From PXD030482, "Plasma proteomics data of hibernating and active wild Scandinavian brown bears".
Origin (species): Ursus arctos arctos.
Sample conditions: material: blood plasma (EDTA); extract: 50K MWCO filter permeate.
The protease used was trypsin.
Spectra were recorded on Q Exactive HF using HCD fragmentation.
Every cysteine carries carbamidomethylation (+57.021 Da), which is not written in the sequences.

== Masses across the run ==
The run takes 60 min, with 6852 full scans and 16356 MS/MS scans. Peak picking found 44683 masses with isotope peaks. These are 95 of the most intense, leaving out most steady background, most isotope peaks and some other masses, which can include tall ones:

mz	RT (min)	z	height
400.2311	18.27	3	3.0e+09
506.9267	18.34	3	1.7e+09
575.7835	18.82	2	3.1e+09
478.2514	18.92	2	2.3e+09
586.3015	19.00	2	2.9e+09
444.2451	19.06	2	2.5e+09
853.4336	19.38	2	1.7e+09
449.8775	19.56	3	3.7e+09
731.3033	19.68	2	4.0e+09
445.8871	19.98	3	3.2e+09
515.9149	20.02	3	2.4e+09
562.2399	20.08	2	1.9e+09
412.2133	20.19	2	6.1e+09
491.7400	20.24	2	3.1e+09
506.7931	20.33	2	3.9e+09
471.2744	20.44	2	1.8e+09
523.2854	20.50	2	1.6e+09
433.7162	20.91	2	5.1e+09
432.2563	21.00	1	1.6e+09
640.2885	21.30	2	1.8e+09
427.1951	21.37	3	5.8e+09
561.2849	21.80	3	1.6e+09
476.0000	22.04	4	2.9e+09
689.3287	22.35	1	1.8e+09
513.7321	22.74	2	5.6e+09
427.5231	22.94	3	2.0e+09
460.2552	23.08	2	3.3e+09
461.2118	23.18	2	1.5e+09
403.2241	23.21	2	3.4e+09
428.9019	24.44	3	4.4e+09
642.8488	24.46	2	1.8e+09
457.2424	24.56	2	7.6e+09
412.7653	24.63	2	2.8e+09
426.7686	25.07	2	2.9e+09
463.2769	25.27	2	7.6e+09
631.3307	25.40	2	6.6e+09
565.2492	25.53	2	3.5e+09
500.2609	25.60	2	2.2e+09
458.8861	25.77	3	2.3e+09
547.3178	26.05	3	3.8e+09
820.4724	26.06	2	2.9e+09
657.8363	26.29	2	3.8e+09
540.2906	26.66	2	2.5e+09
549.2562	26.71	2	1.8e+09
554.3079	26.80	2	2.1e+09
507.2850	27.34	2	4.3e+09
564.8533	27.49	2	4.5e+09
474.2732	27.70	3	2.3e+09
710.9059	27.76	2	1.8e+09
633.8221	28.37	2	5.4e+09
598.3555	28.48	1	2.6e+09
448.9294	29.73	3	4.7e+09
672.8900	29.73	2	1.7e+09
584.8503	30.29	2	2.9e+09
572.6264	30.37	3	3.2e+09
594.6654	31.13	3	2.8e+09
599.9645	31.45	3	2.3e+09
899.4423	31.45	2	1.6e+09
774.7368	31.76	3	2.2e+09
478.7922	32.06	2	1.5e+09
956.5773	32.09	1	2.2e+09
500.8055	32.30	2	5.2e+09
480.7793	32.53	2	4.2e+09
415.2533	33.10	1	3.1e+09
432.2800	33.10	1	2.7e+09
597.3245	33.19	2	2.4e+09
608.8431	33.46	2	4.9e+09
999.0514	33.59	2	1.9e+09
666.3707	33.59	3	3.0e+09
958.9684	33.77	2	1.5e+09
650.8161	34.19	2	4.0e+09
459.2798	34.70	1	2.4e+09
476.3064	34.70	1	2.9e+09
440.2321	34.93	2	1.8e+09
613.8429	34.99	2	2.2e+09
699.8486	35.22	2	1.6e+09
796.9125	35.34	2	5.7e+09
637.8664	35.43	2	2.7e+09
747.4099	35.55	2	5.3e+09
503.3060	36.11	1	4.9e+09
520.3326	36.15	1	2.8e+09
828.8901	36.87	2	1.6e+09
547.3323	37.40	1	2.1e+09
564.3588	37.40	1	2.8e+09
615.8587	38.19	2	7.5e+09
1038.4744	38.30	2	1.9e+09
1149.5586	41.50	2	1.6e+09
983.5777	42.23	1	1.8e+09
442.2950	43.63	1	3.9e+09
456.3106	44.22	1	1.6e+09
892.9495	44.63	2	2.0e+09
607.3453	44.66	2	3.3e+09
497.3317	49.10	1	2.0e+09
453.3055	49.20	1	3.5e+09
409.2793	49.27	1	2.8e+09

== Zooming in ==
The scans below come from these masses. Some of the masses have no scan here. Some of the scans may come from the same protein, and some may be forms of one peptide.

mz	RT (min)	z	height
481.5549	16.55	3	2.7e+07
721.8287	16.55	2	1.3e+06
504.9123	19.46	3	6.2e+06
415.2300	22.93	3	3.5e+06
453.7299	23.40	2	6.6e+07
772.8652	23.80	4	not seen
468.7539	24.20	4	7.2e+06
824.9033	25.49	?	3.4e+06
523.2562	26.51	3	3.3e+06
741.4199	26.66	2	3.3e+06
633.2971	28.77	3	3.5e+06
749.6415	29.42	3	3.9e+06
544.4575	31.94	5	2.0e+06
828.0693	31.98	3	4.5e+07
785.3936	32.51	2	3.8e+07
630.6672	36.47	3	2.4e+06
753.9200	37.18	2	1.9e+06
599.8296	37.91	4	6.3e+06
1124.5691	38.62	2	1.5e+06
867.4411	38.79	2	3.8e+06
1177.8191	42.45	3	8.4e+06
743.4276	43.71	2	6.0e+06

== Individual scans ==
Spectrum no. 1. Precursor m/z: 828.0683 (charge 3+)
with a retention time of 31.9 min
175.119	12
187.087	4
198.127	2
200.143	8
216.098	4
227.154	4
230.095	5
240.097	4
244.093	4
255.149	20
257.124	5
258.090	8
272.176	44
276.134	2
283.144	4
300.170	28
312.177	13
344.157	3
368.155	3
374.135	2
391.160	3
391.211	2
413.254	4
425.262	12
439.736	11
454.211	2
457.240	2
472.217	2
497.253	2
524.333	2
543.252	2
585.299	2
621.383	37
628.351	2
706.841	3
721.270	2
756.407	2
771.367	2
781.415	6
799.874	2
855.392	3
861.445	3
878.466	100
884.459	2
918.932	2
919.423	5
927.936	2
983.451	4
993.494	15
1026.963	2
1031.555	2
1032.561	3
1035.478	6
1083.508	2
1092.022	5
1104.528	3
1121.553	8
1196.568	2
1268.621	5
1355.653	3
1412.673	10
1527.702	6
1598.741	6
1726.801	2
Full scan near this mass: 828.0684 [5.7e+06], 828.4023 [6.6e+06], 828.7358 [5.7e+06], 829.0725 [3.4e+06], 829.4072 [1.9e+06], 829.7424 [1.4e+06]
Peptide matches: {"WLLSQQQADGSFQDPCPVLHR": "99%"}
From: Complement C4-A isoform X1 (C4A, A0A8M1H0V4, Ursus maritimus)
Identified fragments:
y1 175.119
SQ internal 216.098
PC-CO internal 230.095
QD internal 244.093
QQ internal 257.124
PC internal 258.090
a2 272.176
FQ internal 276.134
b2 300.170
y2 312.177
SQQ internal 344.157
FQD internal 391.160
y6²⁺ 391.211
b3 413.254
y3 425.262
y7²⁺ 439.736
PCPV internal 454.211
LSQQ internal 457.240
SQQQ internal 472.217
y8²⁺ 497.253
y4 524.333
y5 621.383
b5 628.351
y12²⁺ 706.841
b6 756.407
y6 781.415
y14²⁺ 799.874
y15-NH3²⁺ 855.392
y7-NH3 861.445
y7 878.466
b7 884.459
y16-H2O²⁺ 918.932
y16-NH3²⁺ 919.423
y16²⁺ 927.936
y17-NH3²⁺ 983.451
y8 993.494
y18-NH3²⁺ 1026.963
y18²⁺ 1035.478
y19-NH3²⁺ 1083.508
y19²⁺ 1092.022
y9-NH3 1104.528
y9 1121.553
b11-H2O 1196.568
y10 1268.621
y11 1355.653
y12 1412.673
y13 1527.702
y14 1598.741
y15 1726.801

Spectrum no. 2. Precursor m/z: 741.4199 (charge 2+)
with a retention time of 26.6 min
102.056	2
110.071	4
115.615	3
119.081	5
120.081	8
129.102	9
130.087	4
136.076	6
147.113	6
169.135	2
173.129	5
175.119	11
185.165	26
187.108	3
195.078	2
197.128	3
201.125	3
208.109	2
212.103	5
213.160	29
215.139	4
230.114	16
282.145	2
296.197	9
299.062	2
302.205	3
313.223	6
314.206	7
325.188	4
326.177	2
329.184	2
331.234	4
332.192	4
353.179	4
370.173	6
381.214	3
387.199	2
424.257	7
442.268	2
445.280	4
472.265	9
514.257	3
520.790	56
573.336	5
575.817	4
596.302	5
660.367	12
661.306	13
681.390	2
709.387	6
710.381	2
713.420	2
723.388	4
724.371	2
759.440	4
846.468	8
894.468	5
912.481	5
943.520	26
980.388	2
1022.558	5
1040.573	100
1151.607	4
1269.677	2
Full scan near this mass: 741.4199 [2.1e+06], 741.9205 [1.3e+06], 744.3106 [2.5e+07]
Peptide matches: {"VLTQPPSVSGALGQK": "99%"}
From: Ig-like domain-containing protein (A0A452QHI1, Ursus americanus)
Identified fragments:
y1-H2O 129.102
y1-NH3 130.087
y1 147.113
a2 185.165
SV internal 187.108
LT-H2O internal 197.128
TQ-H2O internal 212.103
b2 213.160
LT internal 215.139
TQ internal 230.114
PPS internal 282.145
b3-H2O 296.197
b3 314.206
SGAL internal 329.184
y3 332.192
PPSV internal 381.214
b4-H2O 424.257
b4 442.268
y4 445.280
y10²⁺ 472.265
y11²⁺ 520.790
y6 573.336
y12-H2O²⁺ 575.817
y7 660.367
y8 759.440
y9 846.468
y10 943.520
y11-H2O 1022.558
y11 1040.573
y12-NH3 1151.607
y13 1269.677

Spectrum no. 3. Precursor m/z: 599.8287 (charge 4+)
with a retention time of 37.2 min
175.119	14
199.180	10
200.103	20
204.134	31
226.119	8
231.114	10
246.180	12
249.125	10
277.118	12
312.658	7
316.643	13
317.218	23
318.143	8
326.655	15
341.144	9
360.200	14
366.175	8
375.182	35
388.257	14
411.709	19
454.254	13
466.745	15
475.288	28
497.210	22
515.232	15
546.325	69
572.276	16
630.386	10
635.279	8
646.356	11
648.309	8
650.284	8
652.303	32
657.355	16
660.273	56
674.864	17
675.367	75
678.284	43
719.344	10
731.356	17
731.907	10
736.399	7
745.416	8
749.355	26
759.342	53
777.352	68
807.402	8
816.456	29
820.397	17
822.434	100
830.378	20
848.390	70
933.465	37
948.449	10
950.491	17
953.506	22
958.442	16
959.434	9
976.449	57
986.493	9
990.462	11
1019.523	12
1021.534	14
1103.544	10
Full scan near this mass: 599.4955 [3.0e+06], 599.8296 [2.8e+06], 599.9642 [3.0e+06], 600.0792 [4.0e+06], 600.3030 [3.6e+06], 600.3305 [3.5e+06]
Peptide matches: {"KAEGEHLGILGPQLHADVGDIVK": "90%"}
From: Ceruloplasmin (CP, A0A452U7W9, Ursus maritimus)
Identified fragments:
y2 246.180
b5-H2O²⁺ 249.125
b6-NH3²⁺ 318.143
b6²⁺ 326.655
b8²⁺ 411.709
y6 630.386
b6-NH3 635.279
y12²⁺ 646.356
b6 652.303
b13-NH3²⁺ 657.355
y13²⁺ 674.864
y7 745.416
y8 816.456
y9 953.506
b20²⁺ 1019.523
Probably mixed in: EGGRDYVAQFEASALGK/3 at m/z 599.96, with y2 204.134, y3 317.218, y4 388.257, y5 475.288, y6 546.325, y7 675.367, b6 678.284, b7 777.352, y8 822.434, b8 848.390, y9 950.491, b9 976.449, y10 1021.534

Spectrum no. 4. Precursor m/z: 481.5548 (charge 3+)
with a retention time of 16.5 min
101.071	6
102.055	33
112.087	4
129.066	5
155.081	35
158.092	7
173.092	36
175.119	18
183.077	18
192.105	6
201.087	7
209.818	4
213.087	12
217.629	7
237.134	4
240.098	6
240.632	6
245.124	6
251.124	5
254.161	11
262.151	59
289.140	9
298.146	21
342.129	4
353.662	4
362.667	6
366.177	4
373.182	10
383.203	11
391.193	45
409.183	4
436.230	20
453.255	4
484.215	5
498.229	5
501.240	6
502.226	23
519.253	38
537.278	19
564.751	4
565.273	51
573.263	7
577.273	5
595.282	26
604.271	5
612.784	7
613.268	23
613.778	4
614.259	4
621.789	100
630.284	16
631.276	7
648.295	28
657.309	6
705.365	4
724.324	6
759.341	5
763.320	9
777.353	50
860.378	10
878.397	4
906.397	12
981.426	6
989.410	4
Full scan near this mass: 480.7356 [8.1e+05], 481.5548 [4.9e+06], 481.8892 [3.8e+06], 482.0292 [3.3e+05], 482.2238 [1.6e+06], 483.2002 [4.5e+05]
Peptide matches: {"EAPREPDEQESR": "99%"}
From: Complement C4-A isoform X1 (C4A, A0A8M1H0V4, Ursus maritimus)
Identified fragments:
Q immonium 101.071
a1 102.055
R-NH3 immonium 112.087
y1-NH3 158.092
a2 173.092
y1 175.119
b2-H2O 183.077
b2 201.087
PD internal 213.087
y2-NH3 245.124
y4-H2O²⁺ 251.124
PR internal 254.161
y2 262.151
EPD internal 342.129
y3-H2O 373.182
PRE internal 383.203
y3 391.193
b4-H2O 436.230
REPD internal 498.229
y4-H2O 501.240
y4-NH3 502.226
y4 519.253
y9-NH3²⁺ 564.751
b5-H2O 565.273
y9²⁺ 573.263
PREPD internal 595.282
y10-H2O²⁺ 612.784
y10²⁺ 621.789
y5-H2O 630.284
y5 648.295
y11²⁺ 657.309
PREPDE internal 724.324
y6 763.320
b7-H2O 777.353
y7 860.378
b8-H2O 906.397
y8 989.410

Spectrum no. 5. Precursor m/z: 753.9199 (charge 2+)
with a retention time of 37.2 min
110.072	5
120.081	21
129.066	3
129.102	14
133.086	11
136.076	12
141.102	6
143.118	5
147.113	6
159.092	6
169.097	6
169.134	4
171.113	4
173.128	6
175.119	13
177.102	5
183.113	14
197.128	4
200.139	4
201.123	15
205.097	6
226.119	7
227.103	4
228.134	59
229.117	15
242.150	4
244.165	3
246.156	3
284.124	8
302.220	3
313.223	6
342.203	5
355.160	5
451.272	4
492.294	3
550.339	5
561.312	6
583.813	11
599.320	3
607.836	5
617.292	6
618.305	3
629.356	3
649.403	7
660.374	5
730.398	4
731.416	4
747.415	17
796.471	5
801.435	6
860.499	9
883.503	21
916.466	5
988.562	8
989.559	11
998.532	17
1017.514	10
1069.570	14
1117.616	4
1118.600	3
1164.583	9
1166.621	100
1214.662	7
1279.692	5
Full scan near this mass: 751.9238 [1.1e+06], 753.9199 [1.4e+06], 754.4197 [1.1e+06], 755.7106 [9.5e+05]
Peptide matches: {"GAVLPADSFVVLYR": "99%"}
From: Procollagen C-endopeptidase enhancer (PCOLCE, A0A452SVW6, Ursus americanus)
Identified fragments:
F immonium 120.081
b2 129.066
Y immonium 136.076
PA-CO internal 141.102
AV-CO internal 143.118
PA internal 169.097
AV internal 171.113
y1 175.119
a3 200.139
b3 228.134
PAD internal 284.124
y4 550.339
y10²⁺ 583.813
PADSFV internal 617.292
y5 649.403
y6 796.471
y7 883.503
y8 998.532
y9 1069.570
y10 1166.621

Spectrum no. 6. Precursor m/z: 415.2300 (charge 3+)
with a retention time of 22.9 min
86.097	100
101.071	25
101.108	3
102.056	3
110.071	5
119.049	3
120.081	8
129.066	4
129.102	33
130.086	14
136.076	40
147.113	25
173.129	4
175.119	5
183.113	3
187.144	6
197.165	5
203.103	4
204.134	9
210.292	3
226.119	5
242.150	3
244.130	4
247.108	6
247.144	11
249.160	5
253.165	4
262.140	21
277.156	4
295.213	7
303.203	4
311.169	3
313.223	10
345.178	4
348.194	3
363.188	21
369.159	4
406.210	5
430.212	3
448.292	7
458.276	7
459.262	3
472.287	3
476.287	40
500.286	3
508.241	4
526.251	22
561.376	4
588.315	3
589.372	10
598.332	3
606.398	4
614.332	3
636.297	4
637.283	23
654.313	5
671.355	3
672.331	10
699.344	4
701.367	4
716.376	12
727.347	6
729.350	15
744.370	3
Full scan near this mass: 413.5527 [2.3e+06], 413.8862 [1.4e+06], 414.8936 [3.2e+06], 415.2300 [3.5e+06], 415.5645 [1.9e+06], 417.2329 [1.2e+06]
Peptide matches: {"KALYLQYTDK isolated at M+1": "99%"}
From: Ceruloplasmin (CP, A0A452U7W9, Ursus maritimus)
Identified fragments:
L/I immonium 86.097
Q immonium 101.071
a1 101.108
y1-H2O 129.102
y1-NH3 130.086
Y immonium 136.076
y1 147.113
b2-NH3 183.113
LQ internal 242.150
y2-H2O 244.130
LY-CO internal 249.160
y2 262.140
LY internal 277.156
b3-H2O 295.213
b3 313.223
y3-H2O 345.178
ALY internal 348.194
y3 363.188
a4 448.292
b4-H2O 458.276
b4-NH3 459.262
b4 476.287
y4-H2O 508.241
y4 526.251
a5 561.376
b5 589.372
y5-H2O 636.297
y5-NH3 637.283
y5 654.313

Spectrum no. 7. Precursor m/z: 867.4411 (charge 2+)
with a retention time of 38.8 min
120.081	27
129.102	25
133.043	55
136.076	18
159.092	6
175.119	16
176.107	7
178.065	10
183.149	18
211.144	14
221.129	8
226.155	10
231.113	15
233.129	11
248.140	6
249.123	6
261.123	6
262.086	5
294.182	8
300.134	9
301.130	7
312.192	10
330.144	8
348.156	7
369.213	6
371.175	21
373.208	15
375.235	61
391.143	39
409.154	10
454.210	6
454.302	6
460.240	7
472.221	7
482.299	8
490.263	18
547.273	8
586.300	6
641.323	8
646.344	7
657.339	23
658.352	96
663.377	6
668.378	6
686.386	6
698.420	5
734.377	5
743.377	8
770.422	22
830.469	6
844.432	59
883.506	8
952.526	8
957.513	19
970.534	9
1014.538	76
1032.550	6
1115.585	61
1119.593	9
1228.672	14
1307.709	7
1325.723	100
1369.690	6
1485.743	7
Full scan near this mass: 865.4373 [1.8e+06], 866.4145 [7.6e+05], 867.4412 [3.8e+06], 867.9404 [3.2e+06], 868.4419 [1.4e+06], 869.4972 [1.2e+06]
Peptide matches: {"FTCPLTGLWPAN[Deamidated]SLR": "99%"}
From: Beta-2-glycoprotein 1 (APOH, A0A452RRK4, Ursus americanus)
Identified fragments:
F immonium 120.081
C(cam) immonium 133.043
W immonium 159.092
y1 175.119
PL-CO internal 183.149
PL internal 211.144
a2 221.129
b2-H2O 231.113
b2 249.123
TC internal 262.086
PLT-H2O internal 294.182
PLT internal 312.192
PLTG internal 369.213
CPL internal 371.175
y3 375.235
b3-H2O 391.143
b3 409.154
TCPL internal 472.221
PLTGL internal 482.299
y4 490.263
y6-NH3 641.323
y6 658.352
PLTGLW internal 668.378
y13-H2O²⁺ 734.377
y13²⁺ 743.377
y7 844.432
y8 957.513
y9 1014.538
y10 1115.585
y11 1228.672
y12-H2O 1307.709
y12 1325.723
y13 1485.743

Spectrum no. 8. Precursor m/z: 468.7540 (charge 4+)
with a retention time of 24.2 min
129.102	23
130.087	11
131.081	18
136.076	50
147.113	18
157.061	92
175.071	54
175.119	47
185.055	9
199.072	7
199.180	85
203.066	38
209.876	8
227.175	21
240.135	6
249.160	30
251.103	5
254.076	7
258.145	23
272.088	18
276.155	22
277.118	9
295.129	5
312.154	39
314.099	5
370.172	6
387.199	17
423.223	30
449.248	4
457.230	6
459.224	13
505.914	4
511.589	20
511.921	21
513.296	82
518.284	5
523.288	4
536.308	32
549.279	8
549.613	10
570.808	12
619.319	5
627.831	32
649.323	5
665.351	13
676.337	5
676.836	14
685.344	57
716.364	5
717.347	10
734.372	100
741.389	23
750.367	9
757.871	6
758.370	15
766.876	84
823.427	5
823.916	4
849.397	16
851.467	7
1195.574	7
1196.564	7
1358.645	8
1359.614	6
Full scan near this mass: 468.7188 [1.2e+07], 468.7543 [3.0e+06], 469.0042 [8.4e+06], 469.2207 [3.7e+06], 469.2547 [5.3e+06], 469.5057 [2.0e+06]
Peptide matches: {"LLIYDNDKR[Methyl]PSGVPDR": "30%"}
From: Ig-like domain-containing protein (A0A452QHI1, Ursus americanus), if the peptide is right
Identified fragments:
Y immonium 136.076
y1 175.119
a2 199.180
b2 227.175
VPD internal 312.154
y3-NH3 370.172
y3 387.199
y8²⁺ 449.248
y12³⁺ 457.230
y13³⁺ 511.589
y13³⁺+i 511.921
y9²⁺ 513.296
y14³⁺ 549.279
y14³⁺+i 549.613
y10²⁺ 570.808
y11-NH3²⁺ 619.319
y11²⁺ 627.831
y12-H2O²⁺ 676.337
y12-NH3²⁺ 676.836
y12²⁺ 685.344
y13-H2O²⁺ 757.871
y13-NH3²⁺ 758.370
y13²⁺ 766.876

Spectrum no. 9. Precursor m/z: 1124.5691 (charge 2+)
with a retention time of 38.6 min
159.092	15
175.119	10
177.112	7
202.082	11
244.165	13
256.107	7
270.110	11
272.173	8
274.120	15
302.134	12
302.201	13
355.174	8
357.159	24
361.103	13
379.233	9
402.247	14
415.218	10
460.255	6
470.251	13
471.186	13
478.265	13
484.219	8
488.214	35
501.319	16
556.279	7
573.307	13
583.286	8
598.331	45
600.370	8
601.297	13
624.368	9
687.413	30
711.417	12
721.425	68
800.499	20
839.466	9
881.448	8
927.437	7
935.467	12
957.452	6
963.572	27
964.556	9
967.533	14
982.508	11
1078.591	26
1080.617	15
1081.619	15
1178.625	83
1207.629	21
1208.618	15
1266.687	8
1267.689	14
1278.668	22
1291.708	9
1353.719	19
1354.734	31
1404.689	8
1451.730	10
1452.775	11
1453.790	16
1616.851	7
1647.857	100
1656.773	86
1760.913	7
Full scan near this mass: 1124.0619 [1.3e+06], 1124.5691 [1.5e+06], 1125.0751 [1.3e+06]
Peptide matches: {"WSVDIPVCIPVTCPPPSVPK": "90%"}
From: Beta-2-glycoprotein 1 (APOH, A0A452RRK4, Ursus americanus)
Identified fragments:
W immonium 159.092
y2 244.165
b2-H2O 256.107
b2 274.120
SVD internal 302.134
b3-H2O 355.174
PVC internal 357.159
SVDI internal 415.218
PPPSV internal 478.265
b4 488.214
b5-H2O 583.286
b5 601.297
y6 624.368
y7 721.425
y8 881.448
b8 957.452
y9 982.508
y11 1178.625
y12 1291.708
y13 1451.730
y15 1647.857
y16 1760.913

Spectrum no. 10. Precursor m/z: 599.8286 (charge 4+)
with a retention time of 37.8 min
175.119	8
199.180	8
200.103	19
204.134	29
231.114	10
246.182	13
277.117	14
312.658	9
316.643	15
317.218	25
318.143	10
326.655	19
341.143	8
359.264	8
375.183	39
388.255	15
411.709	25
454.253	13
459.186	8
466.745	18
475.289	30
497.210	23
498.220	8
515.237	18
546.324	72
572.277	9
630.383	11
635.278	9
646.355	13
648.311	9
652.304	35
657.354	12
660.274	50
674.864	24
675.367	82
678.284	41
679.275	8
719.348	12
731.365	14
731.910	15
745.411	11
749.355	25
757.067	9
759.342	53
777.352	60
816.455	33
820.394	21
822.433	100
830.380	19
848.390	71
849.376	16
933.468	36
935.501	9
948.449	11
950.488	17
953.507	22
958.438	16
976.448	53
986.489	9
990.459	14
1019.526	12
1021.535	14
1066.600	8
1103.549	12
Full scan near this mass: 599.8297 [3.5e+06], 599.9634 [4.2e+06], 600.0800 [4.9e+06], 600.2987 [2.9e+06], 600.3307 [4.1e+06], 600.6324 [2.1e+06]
The same precursor as scan 3. The peaks in common include scan 3's b20²⁺, y2, y6, y7, y8, y9, y12²⁺ and y13²⁺.
Peptide matches: {"KAEGEHLGILGPQLHADVGDIVK": "99%"}
From: Ceruloplasmin (CP, A0A452U7W9, Ursus maritimus)
Identified fragments:
y2 246.182
b6-NH3²⁺ 318.143
b6²⁺ 326.655
y3 359.264
b8²⁺ 411.709
b5-NH3 498.220
y6 630.383
b6-NH3 635.278
y12²⁺ 646.355
b6 652.304
b13-NH3²⁺ 657.354
y13²⁺ 674.864
y7 745.411
y8 816.455
b9 935.501
y9 953.507
b20²⁺ 1019.526
y10 1066.600
Probably mixed in: EGGRDYVAQFEASALGK/3 at m/z 599.96, with y2 204.134, y3 317.218, y4 388.255, y5 475.289, y6 546.324, y7 675.367, b6 678.284, b7 777.352, y8 822.433, b8 848.390, b9 976.448, y10 1021.535

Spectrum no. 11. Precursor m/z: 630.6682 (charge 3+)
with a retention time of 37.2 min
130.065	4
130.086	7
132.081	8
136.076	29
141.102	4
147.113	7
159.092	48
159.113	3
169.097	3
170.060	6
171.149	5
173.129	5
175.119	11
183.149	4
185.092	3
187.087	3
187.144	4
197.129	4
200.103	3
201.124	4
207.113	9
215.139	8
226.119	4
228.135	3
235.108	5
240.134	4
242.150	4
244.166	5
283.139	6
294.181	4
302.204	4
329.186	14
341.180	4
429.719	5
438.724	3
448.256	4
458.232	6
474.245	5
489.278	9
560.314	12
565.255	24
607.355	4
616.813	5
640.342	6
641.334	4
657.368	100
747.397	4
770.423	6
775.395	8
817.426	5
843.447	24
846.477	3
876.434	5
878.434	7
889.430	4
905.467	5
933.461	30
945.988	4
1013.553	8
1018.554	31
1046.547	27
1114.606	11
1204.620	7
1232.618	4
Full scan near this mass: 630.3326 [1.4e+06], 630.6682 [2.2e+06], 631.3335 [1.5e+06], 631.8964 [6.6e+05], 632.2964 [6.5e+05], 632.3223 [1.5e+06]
Peptide matches: {"RFTCPLTGLWPANSLR isolated at M+1": "99%"}
From: Beta-2-glycoprotein 1 (APOH, A0A452RRK4, Ursus americanus)
Identified fragments:
PA-CO internal 141.102
W immonium 159.092
PA internal 169.097
SL-CO internal 173.129
y1 175.119
LT-CO internal 187.144
LT-H2O internal 197.129
SL internal 201.124
LT internal 215.139
PAN internal 283.139
y6²⁺ 329.186
b7-H2O²⁺ 429.719
b7²⁺ 438.724
b8-H2O²⁺ 458.232
y4 489.278
y5 560.314
b4 565.255
b10²⁺ 616.813
y6-NH3 640.342
y6 657.368
a6 747.397
b6 775.395
y7 843.447
b7 876.434
a8 905.467
b8 933.461
y9 1013.553
a9 1018.554
b9 1046.547
y10 1114.606
b10 1232.618

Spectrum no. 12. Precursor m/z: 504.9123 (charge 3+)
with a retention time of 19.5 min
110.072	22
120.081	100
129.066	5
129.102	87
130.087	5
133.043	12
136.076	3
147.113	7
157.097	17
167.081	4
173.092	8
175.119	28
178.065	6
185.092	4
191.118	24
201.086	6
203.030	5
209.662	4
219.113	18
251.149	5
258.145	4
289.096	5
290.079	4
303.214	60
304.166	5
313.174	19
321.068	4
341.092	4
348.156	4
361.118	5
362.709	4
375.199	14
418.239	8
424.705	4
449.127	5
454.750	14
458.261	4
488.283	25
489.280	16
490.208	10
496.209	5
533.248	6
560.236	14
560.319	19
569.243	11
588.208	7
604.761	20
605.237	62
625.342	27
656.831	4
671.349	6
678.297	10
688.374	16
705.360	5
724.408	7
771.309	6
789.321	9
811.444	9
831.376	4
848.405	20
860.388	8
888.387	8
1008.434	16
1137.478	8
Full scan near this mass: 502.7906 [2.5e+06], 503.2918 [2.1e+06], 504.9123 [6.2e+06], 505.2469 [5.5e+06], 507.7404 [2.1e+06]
Peptide matches: {"RMSDDPSVHLAER": "99%"}
From: a variant or close relative of Ceruloplasmin (CP, A0A452U7W9, Ursus maritimus)
Identified fragments:
H immonium 110.072
y1 175.119
y2 304.166
y5²⁺ 313.174
y6²⁺ 362.709
y3 375.199
y8²⁺ 454.750
y4 488.283
b4 490.208
b5-NH3 588.208
b5 605.237
y5 625.342
y6 724.408
b7-H2O 771.309
b7 789.321
y7 811.444
a8 860.388
b8 888.387

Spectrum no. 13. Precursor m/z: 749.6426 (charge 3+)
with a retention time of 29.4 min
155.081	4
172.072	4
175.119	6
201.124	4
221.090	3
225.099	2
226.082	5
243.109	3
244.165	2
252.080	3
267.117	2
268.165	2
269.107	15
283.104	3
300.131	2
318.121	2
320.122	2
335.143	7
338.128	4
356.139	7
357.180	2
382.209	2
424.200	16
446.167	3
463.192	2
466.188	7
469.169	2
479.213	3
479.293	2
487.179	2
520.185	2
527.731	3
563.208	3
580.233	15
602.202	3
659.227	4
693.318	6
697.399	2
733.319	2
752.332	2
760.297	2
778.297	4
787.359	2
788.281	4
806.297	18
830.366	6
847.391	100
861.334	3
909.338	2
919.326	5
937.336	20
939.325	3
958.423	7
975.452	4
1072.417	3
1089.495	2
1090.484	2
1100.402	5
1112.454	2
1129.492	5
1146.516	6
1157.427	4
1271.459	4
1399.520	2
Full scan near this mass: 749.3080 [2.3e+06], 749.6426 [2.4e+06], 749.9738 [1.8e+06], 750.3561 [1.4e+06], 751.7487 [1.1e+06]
Peptide matches: {"MHSMN[Deamidated]GFMYGNQPGLNMCR isolated at M+1": "90%"}
From: Ceruloplasmin (CP, A0A452U7W9, Ursus maritimus)
Identified fragments:
PG internal 155.081
GN internal 172.072
y1 175.119
YG internal 221.090
HS internal 225.099
NQ internal 243.109
PGL internal 268.165
b2 269.107
GNQ internal 300.131
y2-NH3 318.121
N[Deamidated]GF internal 320.122
b3-H2O 338.128
b3 356.139
PGLN internal 382.209
y7²⁺ 424.200
YGNQ internal 463.192
y3 466.188
b8²⁺ 469.169
b4 487.179
y4-NH3 563.208
y4 580.233
b5 602.202
b6 659.227
y5 693.318
y6-NH3 733.319
a7 778.297
b7-H2O 788.281
b7 806.297
y7-NH3 830.366
y7 847.391
a8 909.338
b8-H2O 919.326
b8 937.336
y8-NH3 958.423
y8 975.452
y9 1089.495
b9 1100.402
y10-NH3 1129.492
y10 1146.516
b10 1157.427
b11 1271.459
b12 1399.520

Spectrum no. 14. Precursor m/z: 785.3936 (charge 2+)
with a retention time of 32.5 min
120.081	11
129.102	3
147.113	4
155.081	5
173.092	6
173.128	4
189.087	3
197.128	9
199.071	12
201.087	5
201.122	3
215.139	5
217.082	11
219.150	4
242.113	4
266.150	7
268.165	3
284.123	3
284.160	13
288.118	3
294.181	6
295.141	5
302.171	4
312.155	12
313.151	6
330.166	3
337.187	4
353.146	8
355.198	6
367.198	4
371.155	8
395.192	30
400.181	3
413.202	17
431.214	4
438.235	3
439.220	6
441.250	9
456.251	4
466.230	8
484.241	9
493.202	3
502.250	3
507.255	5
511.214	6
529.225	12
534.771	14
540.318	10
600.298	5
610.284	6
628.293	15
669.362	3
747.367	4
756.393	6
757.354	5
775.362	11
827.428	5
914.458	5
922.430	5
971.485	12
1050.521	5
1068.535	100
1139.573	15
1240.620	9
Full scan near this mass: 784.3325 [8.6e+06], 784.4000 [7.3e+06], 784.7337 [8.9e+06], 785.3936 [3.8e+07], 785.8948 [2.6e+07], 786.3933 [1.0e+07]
Peptide matches: {"ESLTAPGSASEVFFK": "99%"}
From: Ceruloplasmin (CP, A0A452U7W9, Ursus maritimus)
Identified fragments:
F immonium 120.081
y1-H2O 129.102
y1 147.113
PG internal 155.081
TA internal 173.092
SL-CO internal 173.128
a2 189.087
LT-H2O internal 197.128
b2-H2O 199.071
SL internal 201.122
LT internal 215.139
b2 217.082
PGS internal 242.113
ASE internal 288.118
y2 294.181
a3 302.171
b3-H2O 312.155
APGS internal 313.151
b3 330.166
PGSAS internal 400.181
b4-H2O 413.202
b4 431.214
y3 441.250
b5-H2O 484.241
b5 502.250
PGSASE internal 529.225
y10²⁺ 534.771
y4 540.318
y5 669.362
y6 756.393
y7 827.428
y8 914.458
y9 971.485
y10-H2O 1050.521
y10 1068.535
y11 1139.573
y12 1240.620

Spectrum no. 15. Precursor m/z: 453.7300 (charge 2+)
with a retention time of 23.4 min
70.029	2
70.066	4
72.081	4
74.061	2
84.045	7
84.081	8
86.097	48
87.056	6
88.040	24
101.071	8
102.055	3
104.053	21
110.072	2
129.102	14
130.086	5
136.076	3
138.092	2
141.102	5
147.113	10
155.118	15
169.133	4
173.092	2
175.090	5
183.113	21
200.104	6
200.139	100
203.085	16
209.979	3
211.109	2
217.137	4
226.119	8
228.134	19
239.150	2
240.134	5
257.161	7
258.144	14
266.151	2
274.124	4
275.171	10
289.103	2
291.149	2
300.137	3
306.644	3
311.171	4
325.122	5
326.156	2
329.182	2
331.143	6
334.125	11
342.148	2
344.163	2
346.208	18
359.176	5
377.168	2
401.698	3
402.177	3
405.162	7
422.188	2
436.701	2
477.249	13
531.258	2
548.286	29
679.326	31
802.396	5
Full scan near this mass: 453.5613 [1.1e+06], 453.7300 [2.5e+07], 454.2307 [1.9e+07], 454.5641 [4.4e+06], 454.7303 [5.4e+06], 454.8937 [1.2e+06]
Peptide matches: {"NLMAMAQK": "99%"}
From: Complement C4-A isoform X1 (C4A, A0A8M1H0V4, Ursus maritimus)
Identified fragments:
Q-NH3 immonium 84.045
K-NH3 immonium 84.081
L/I immonium 86.097
a1 87.056
Q immonium 101.071
M immonium 104.053
y1-H2O 129.102
y1-NH3 130.086
y1 147.113
MA-CO internal 175.090
AQ internal 200.104
a2 200.139
MA internal 203.085
b2-NH3 211.109
b2 228.134
y2-H2O 257.161
y2-NH3 258.144
AMA internal 274.124
y2 275.171
y3-NH3 329.182
MAQ internal 331.143
MAM internal 334.125
b3-NH3 342.148
y3 346.208
b3 359.176
AMAQ internal 402.177
MAMA internal 405.162
y4 477.249
y5-NH3 531.258
y5 548.286
y6 679.326

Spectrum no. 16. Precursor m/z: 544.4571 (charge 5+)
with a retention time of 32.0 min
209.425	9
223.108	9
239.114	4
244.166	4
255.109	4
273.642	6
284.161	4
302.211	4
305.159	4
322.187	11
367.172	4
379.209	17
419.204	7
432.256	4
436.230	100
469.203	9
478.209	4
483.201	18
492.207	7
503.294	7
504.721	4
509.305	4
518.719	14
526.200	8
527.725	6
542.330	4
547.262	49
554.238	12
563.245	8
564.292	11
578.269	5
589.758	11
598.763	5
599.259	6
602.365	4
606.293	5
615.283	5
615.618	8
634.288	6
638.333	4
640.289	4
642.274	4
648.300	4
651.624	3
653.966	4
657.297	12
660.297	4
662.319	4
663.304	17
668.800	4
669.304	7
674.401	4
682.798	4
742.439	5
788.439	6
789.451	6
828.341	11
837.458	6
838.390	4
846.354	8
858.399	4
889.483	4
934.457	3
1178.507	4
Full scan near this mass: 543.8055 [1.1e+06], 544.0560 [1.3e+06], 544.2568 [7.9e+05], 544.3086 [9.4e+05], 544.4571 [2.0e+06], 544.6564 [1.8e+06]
Peptide matches: {"EGKSEEADHAAAWLTHQGSFQGGFR isolated at M+2": "90%"}
From: Complement C4-A isoform X1 (C4A, A0A8M1H0V4, Ursus maritimus)
Identified fragments:
TH internal 239.114
y2-NH3 305.159
y2 322.187
THQ internal 367.172
y3 379.209
y4-NH3 419.204
y4 436.230
b9-H2O²⁺ 483.201
b9²⁺ 492.207
b10-H2O²⁺ 518.719
b10²⁺ 527.725
y5-NH3 547.262
b11-H2O²⁺ 554.238
b11²⁺ 563.245
y5 564.292
b12-H2O²⁺ 589.758
b12²⁺ 598.763
b12²⁺+i 599.259
b18³⁺ 640.289
b6-H2O 642.274
b19³⁺ 669.304
b13-H2O²⁺ 682.798
b8-H2O 828.341
y8-NH3 838.390
b8 846.354
b16-H2O²⁺ 858.399
b12-H2O 1178.507

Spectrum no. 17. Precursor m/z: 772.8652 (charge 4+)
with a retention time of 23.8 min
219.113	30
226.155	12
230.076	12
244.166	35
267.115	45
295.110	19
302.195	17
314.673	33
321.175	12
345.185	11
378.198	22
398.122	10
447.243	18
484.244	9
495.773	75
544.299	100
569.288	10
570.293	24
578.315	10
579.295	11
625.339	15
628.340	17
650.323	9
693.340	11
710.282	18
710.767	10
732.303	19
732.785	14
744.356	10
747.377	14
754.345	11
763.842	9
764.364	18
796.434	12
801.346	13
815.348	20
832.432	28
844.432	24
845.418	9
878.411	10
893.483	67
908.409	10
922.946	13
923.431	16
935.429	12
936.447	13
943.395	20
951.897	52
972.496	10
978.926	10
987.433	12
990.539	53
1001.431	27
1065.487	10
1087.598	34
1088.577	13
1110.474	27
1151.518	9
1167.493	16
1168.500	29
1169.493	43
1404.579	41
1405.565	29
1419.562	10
Peptide matches: {"NN[Deamidated]EGTYYTSHHNPLSEGVPPPSASHVAPK": "45%", "N[Deamidated]NEGTYYTSHHNPLSEGVPPPSASHVAPK": "35%", "NNEGTYYTSHHN[Deamidated]PLSEGVPPPSASHVAPK": "5%"}
The doubt is over which residue is modified.
From: Ceruloplasmin (CP, A0A452U7W9, Ursus maritimus)
Identified fragments, assuming the first:
y2-H2O 226.155
b2 230.076
y2 244.166
y9²⁺ 447.243
PLSEG internal 484.244
y10²⁺ 495.773
y11²⁺ 544.299
b12²⁺ 710.282
y28⁴⁺ 744.356
y8 796.434
b14²⁺ 815.348
y9 893.483
b17-NH3²⁺ 943.395
b17²⁺ 951.897
y10 990.539
b18²⁺ 1001.431
y11 1087.598
b12 1419.562

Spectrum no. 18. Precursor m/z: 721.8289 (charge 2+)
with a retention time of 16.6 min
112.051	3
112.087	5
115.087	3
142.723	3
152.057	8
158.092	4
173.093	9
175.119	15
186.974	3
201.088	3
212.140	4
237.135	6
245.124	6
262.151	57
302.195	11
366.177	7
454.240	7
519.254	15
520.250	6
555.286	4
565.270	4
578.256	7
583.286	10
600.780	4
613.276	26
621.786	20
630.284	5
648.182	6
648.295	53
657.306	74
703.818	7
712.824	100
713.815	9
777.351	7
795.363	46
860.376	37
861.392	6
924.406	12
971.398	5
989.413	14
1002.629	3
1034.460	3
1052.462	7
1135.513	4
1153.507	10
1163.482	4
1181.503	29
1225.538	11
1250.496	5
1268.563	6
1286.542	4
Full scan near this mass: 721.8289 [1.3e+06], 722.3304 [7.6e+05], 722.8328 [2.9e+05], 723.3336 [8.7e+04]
The same neutral mass as scan 4, at another charge and at about the same time. Recurring here: that scan's y1, y2, y4, y5, y7, y8, y10²⁺ and y11²⁺.
Peptide matches: {"EAPREPDEQESR": "99%"}
From: Complement C4-A isoform X1 (C4A, A0A8M1H0V4, Ursus maritimus)
Identified fragments:
R-NH3 immonium 112.087
y1-NH3 158.092
a2 173.093
y1 175.119
b2 201.088
y2-NH3 245.124
y2 262.151
b4 454.240
y4 519.254
a5 555.286
b5-H2O 565.270
b5 583.286
y10-NH3²⁺ 613.276
y10²⁺ 621.786
y5-H2O 630.284
y5 648.295
y11²⁺ 657.306
precursor-H2O²⁺ 712.824
b7-H2O 777.351
b7 795.363
y7 860.376
b8 924.406
y8-H2O 971.398
y8 989.413
b9-H2O 1034.460
b9 1052.462
a10 1153.507
b10-H2O 1163.482
b10 1181.503
y10-NH3 1225.538

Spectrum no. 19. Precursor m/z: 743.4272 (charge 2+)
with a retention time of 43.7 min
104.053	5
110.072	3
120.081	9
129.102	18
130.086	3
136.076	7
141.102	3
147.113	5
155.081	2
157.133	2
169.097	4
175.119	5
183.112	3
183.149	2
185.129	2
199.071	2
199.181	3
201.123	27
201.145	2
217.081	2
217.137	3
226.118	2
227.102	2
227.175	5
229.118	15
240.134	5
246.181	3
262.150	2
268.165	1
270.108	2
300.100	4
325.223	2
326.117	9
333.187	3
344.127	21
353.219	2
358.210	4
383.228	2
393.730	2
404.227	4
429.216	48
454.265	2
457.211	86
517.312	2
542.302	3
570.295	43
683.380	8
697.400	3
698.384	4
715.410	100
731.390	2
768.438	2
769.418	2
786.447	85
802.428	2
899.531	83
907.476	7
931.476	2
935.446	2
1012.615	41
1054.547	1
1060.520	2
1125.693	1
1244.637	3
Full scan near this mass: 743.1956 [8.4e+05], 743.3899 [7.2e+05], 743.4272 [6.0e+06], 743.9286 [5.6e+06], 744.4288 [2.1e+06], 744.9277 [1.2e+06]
Peptide matches: {"QTMILLAPTLAASR": "99%"}
From: Complement C4-A isoform X1 (C4A, A0A8M1H0V4, Ursus maritimus)
Identified fragments:
M immonium 104.053
AP-CO internal 141.102
LA-CO internal 157.133
AP internal 169.097
y1 175.119
LA internal 185.129
IL-CO internal 199.181
IL internal 227.175
y2 262.150
y3 333.187
b3-NH3 344.127
y7²⁺ 358.210
LAPT internal 383.228
y8²⁺ 393.730
y4 404.227
PTLAA internal 454.265
b4-NH3 457.211
y5 517.312
b5-NH3 570.295
b6-NH3 683.380
y7-H2O 697.400
y7-NH3 698.384
y7 715.410
y8-H2O 768.438
y8-NH3 769.418
y8 786.447
y9 899.531
y10 1012.615
y11 1125.693

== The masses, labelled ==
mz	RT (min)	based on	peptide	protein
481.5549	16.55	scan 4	EAPREPDEQESR	C4A
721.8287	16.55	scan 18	EAPREPDEQESR	C4A
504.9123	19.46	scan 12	RMSDDPSVHLAER	a variant or close relative of Ceruloplasmin (A0A452U7W9)
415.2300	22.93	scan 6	KALYLQYTDK isolated at M+1	Ceruloplasmin (A0A452U7W9)
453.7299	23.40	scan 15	NLMAMAQK	C4A
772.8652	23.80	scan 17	NN[Deamidated]EGTYYTSHHNPLSEGVPPPSASHVAPK (site uncertain)	Ceruloplasmin (A0A452U7W9)
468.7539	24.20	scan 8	LLIYDNDKR[Methyl]PSGVPDR (only a guess)	Ig-like domain-containing protein (A0A452QHI1), if the peptide is right
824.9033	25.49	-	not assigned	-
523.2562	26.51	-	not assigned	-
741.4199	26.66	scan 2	VLTQPPSVSGALGQK	Ig-like domain-containing protein (A0A452QHI1)
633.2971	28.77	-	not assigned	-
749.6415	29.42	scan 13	MHSMN[Deamidated]GFMYGNQPGLNMCR isolated at M+1	Ceruloplasmin (A0A452U7W9)
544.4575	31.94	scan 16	EGKSEEADHAAAWLTHQGSFQGGFR isolated at M+2	C4A
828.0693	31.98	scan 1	WLLSQQQADGSFQDPCPVLHR	C4A
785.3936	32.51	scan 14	ESLTAPGSASEVFFK	Ceruloplasmin (A0A452U7W9)
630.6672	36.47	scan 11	RFTCPLTGLWPANSLR isolated at M+1	APOH
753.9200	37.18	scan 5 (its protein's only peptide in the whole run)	GAVLPADSFVVLYR	PCOLCE (rests on one peptide)
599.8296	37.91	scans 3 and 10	KAEGEHLGILGPQLHADVGDIVK	Ceruloplasmin (A0A452U7W9)
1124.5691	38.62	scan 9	WSVDIPVCIPVTCPPPSVPK	APOH
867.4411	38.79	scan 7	FTCPLTGLWPAN[Deamidated]SLR	APOH
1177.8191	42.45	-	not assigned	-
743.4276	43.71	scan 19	QTMILLAPTLAASR	C4A

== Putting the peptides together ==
- Scans 1, 4, 15, 16, 18 and 19: 5 peptides of Complement C4-A isoform X1 (C4A, A0A8M1H0V4, Ursus maritimus). These scans cover residues 1011-1024, 1104-1124, 1214-1221, 1274-1298 and 1452-1463 of its 1742 residues.
- Scans 3, 6, 10, 12, 13, 14 and 17: 6 peptides of Ceruloplasmin (CP, A0A452U7W9, Ursus maritimus) or of its close relatives.
- Scans 7, 9 and 11: 3 peptides of Beta-2-glycoprotein 1 (APOH, A0A452RRK4, Ursus americanus). These scans cover residues 63-78 and 130-149 of its 345 residues.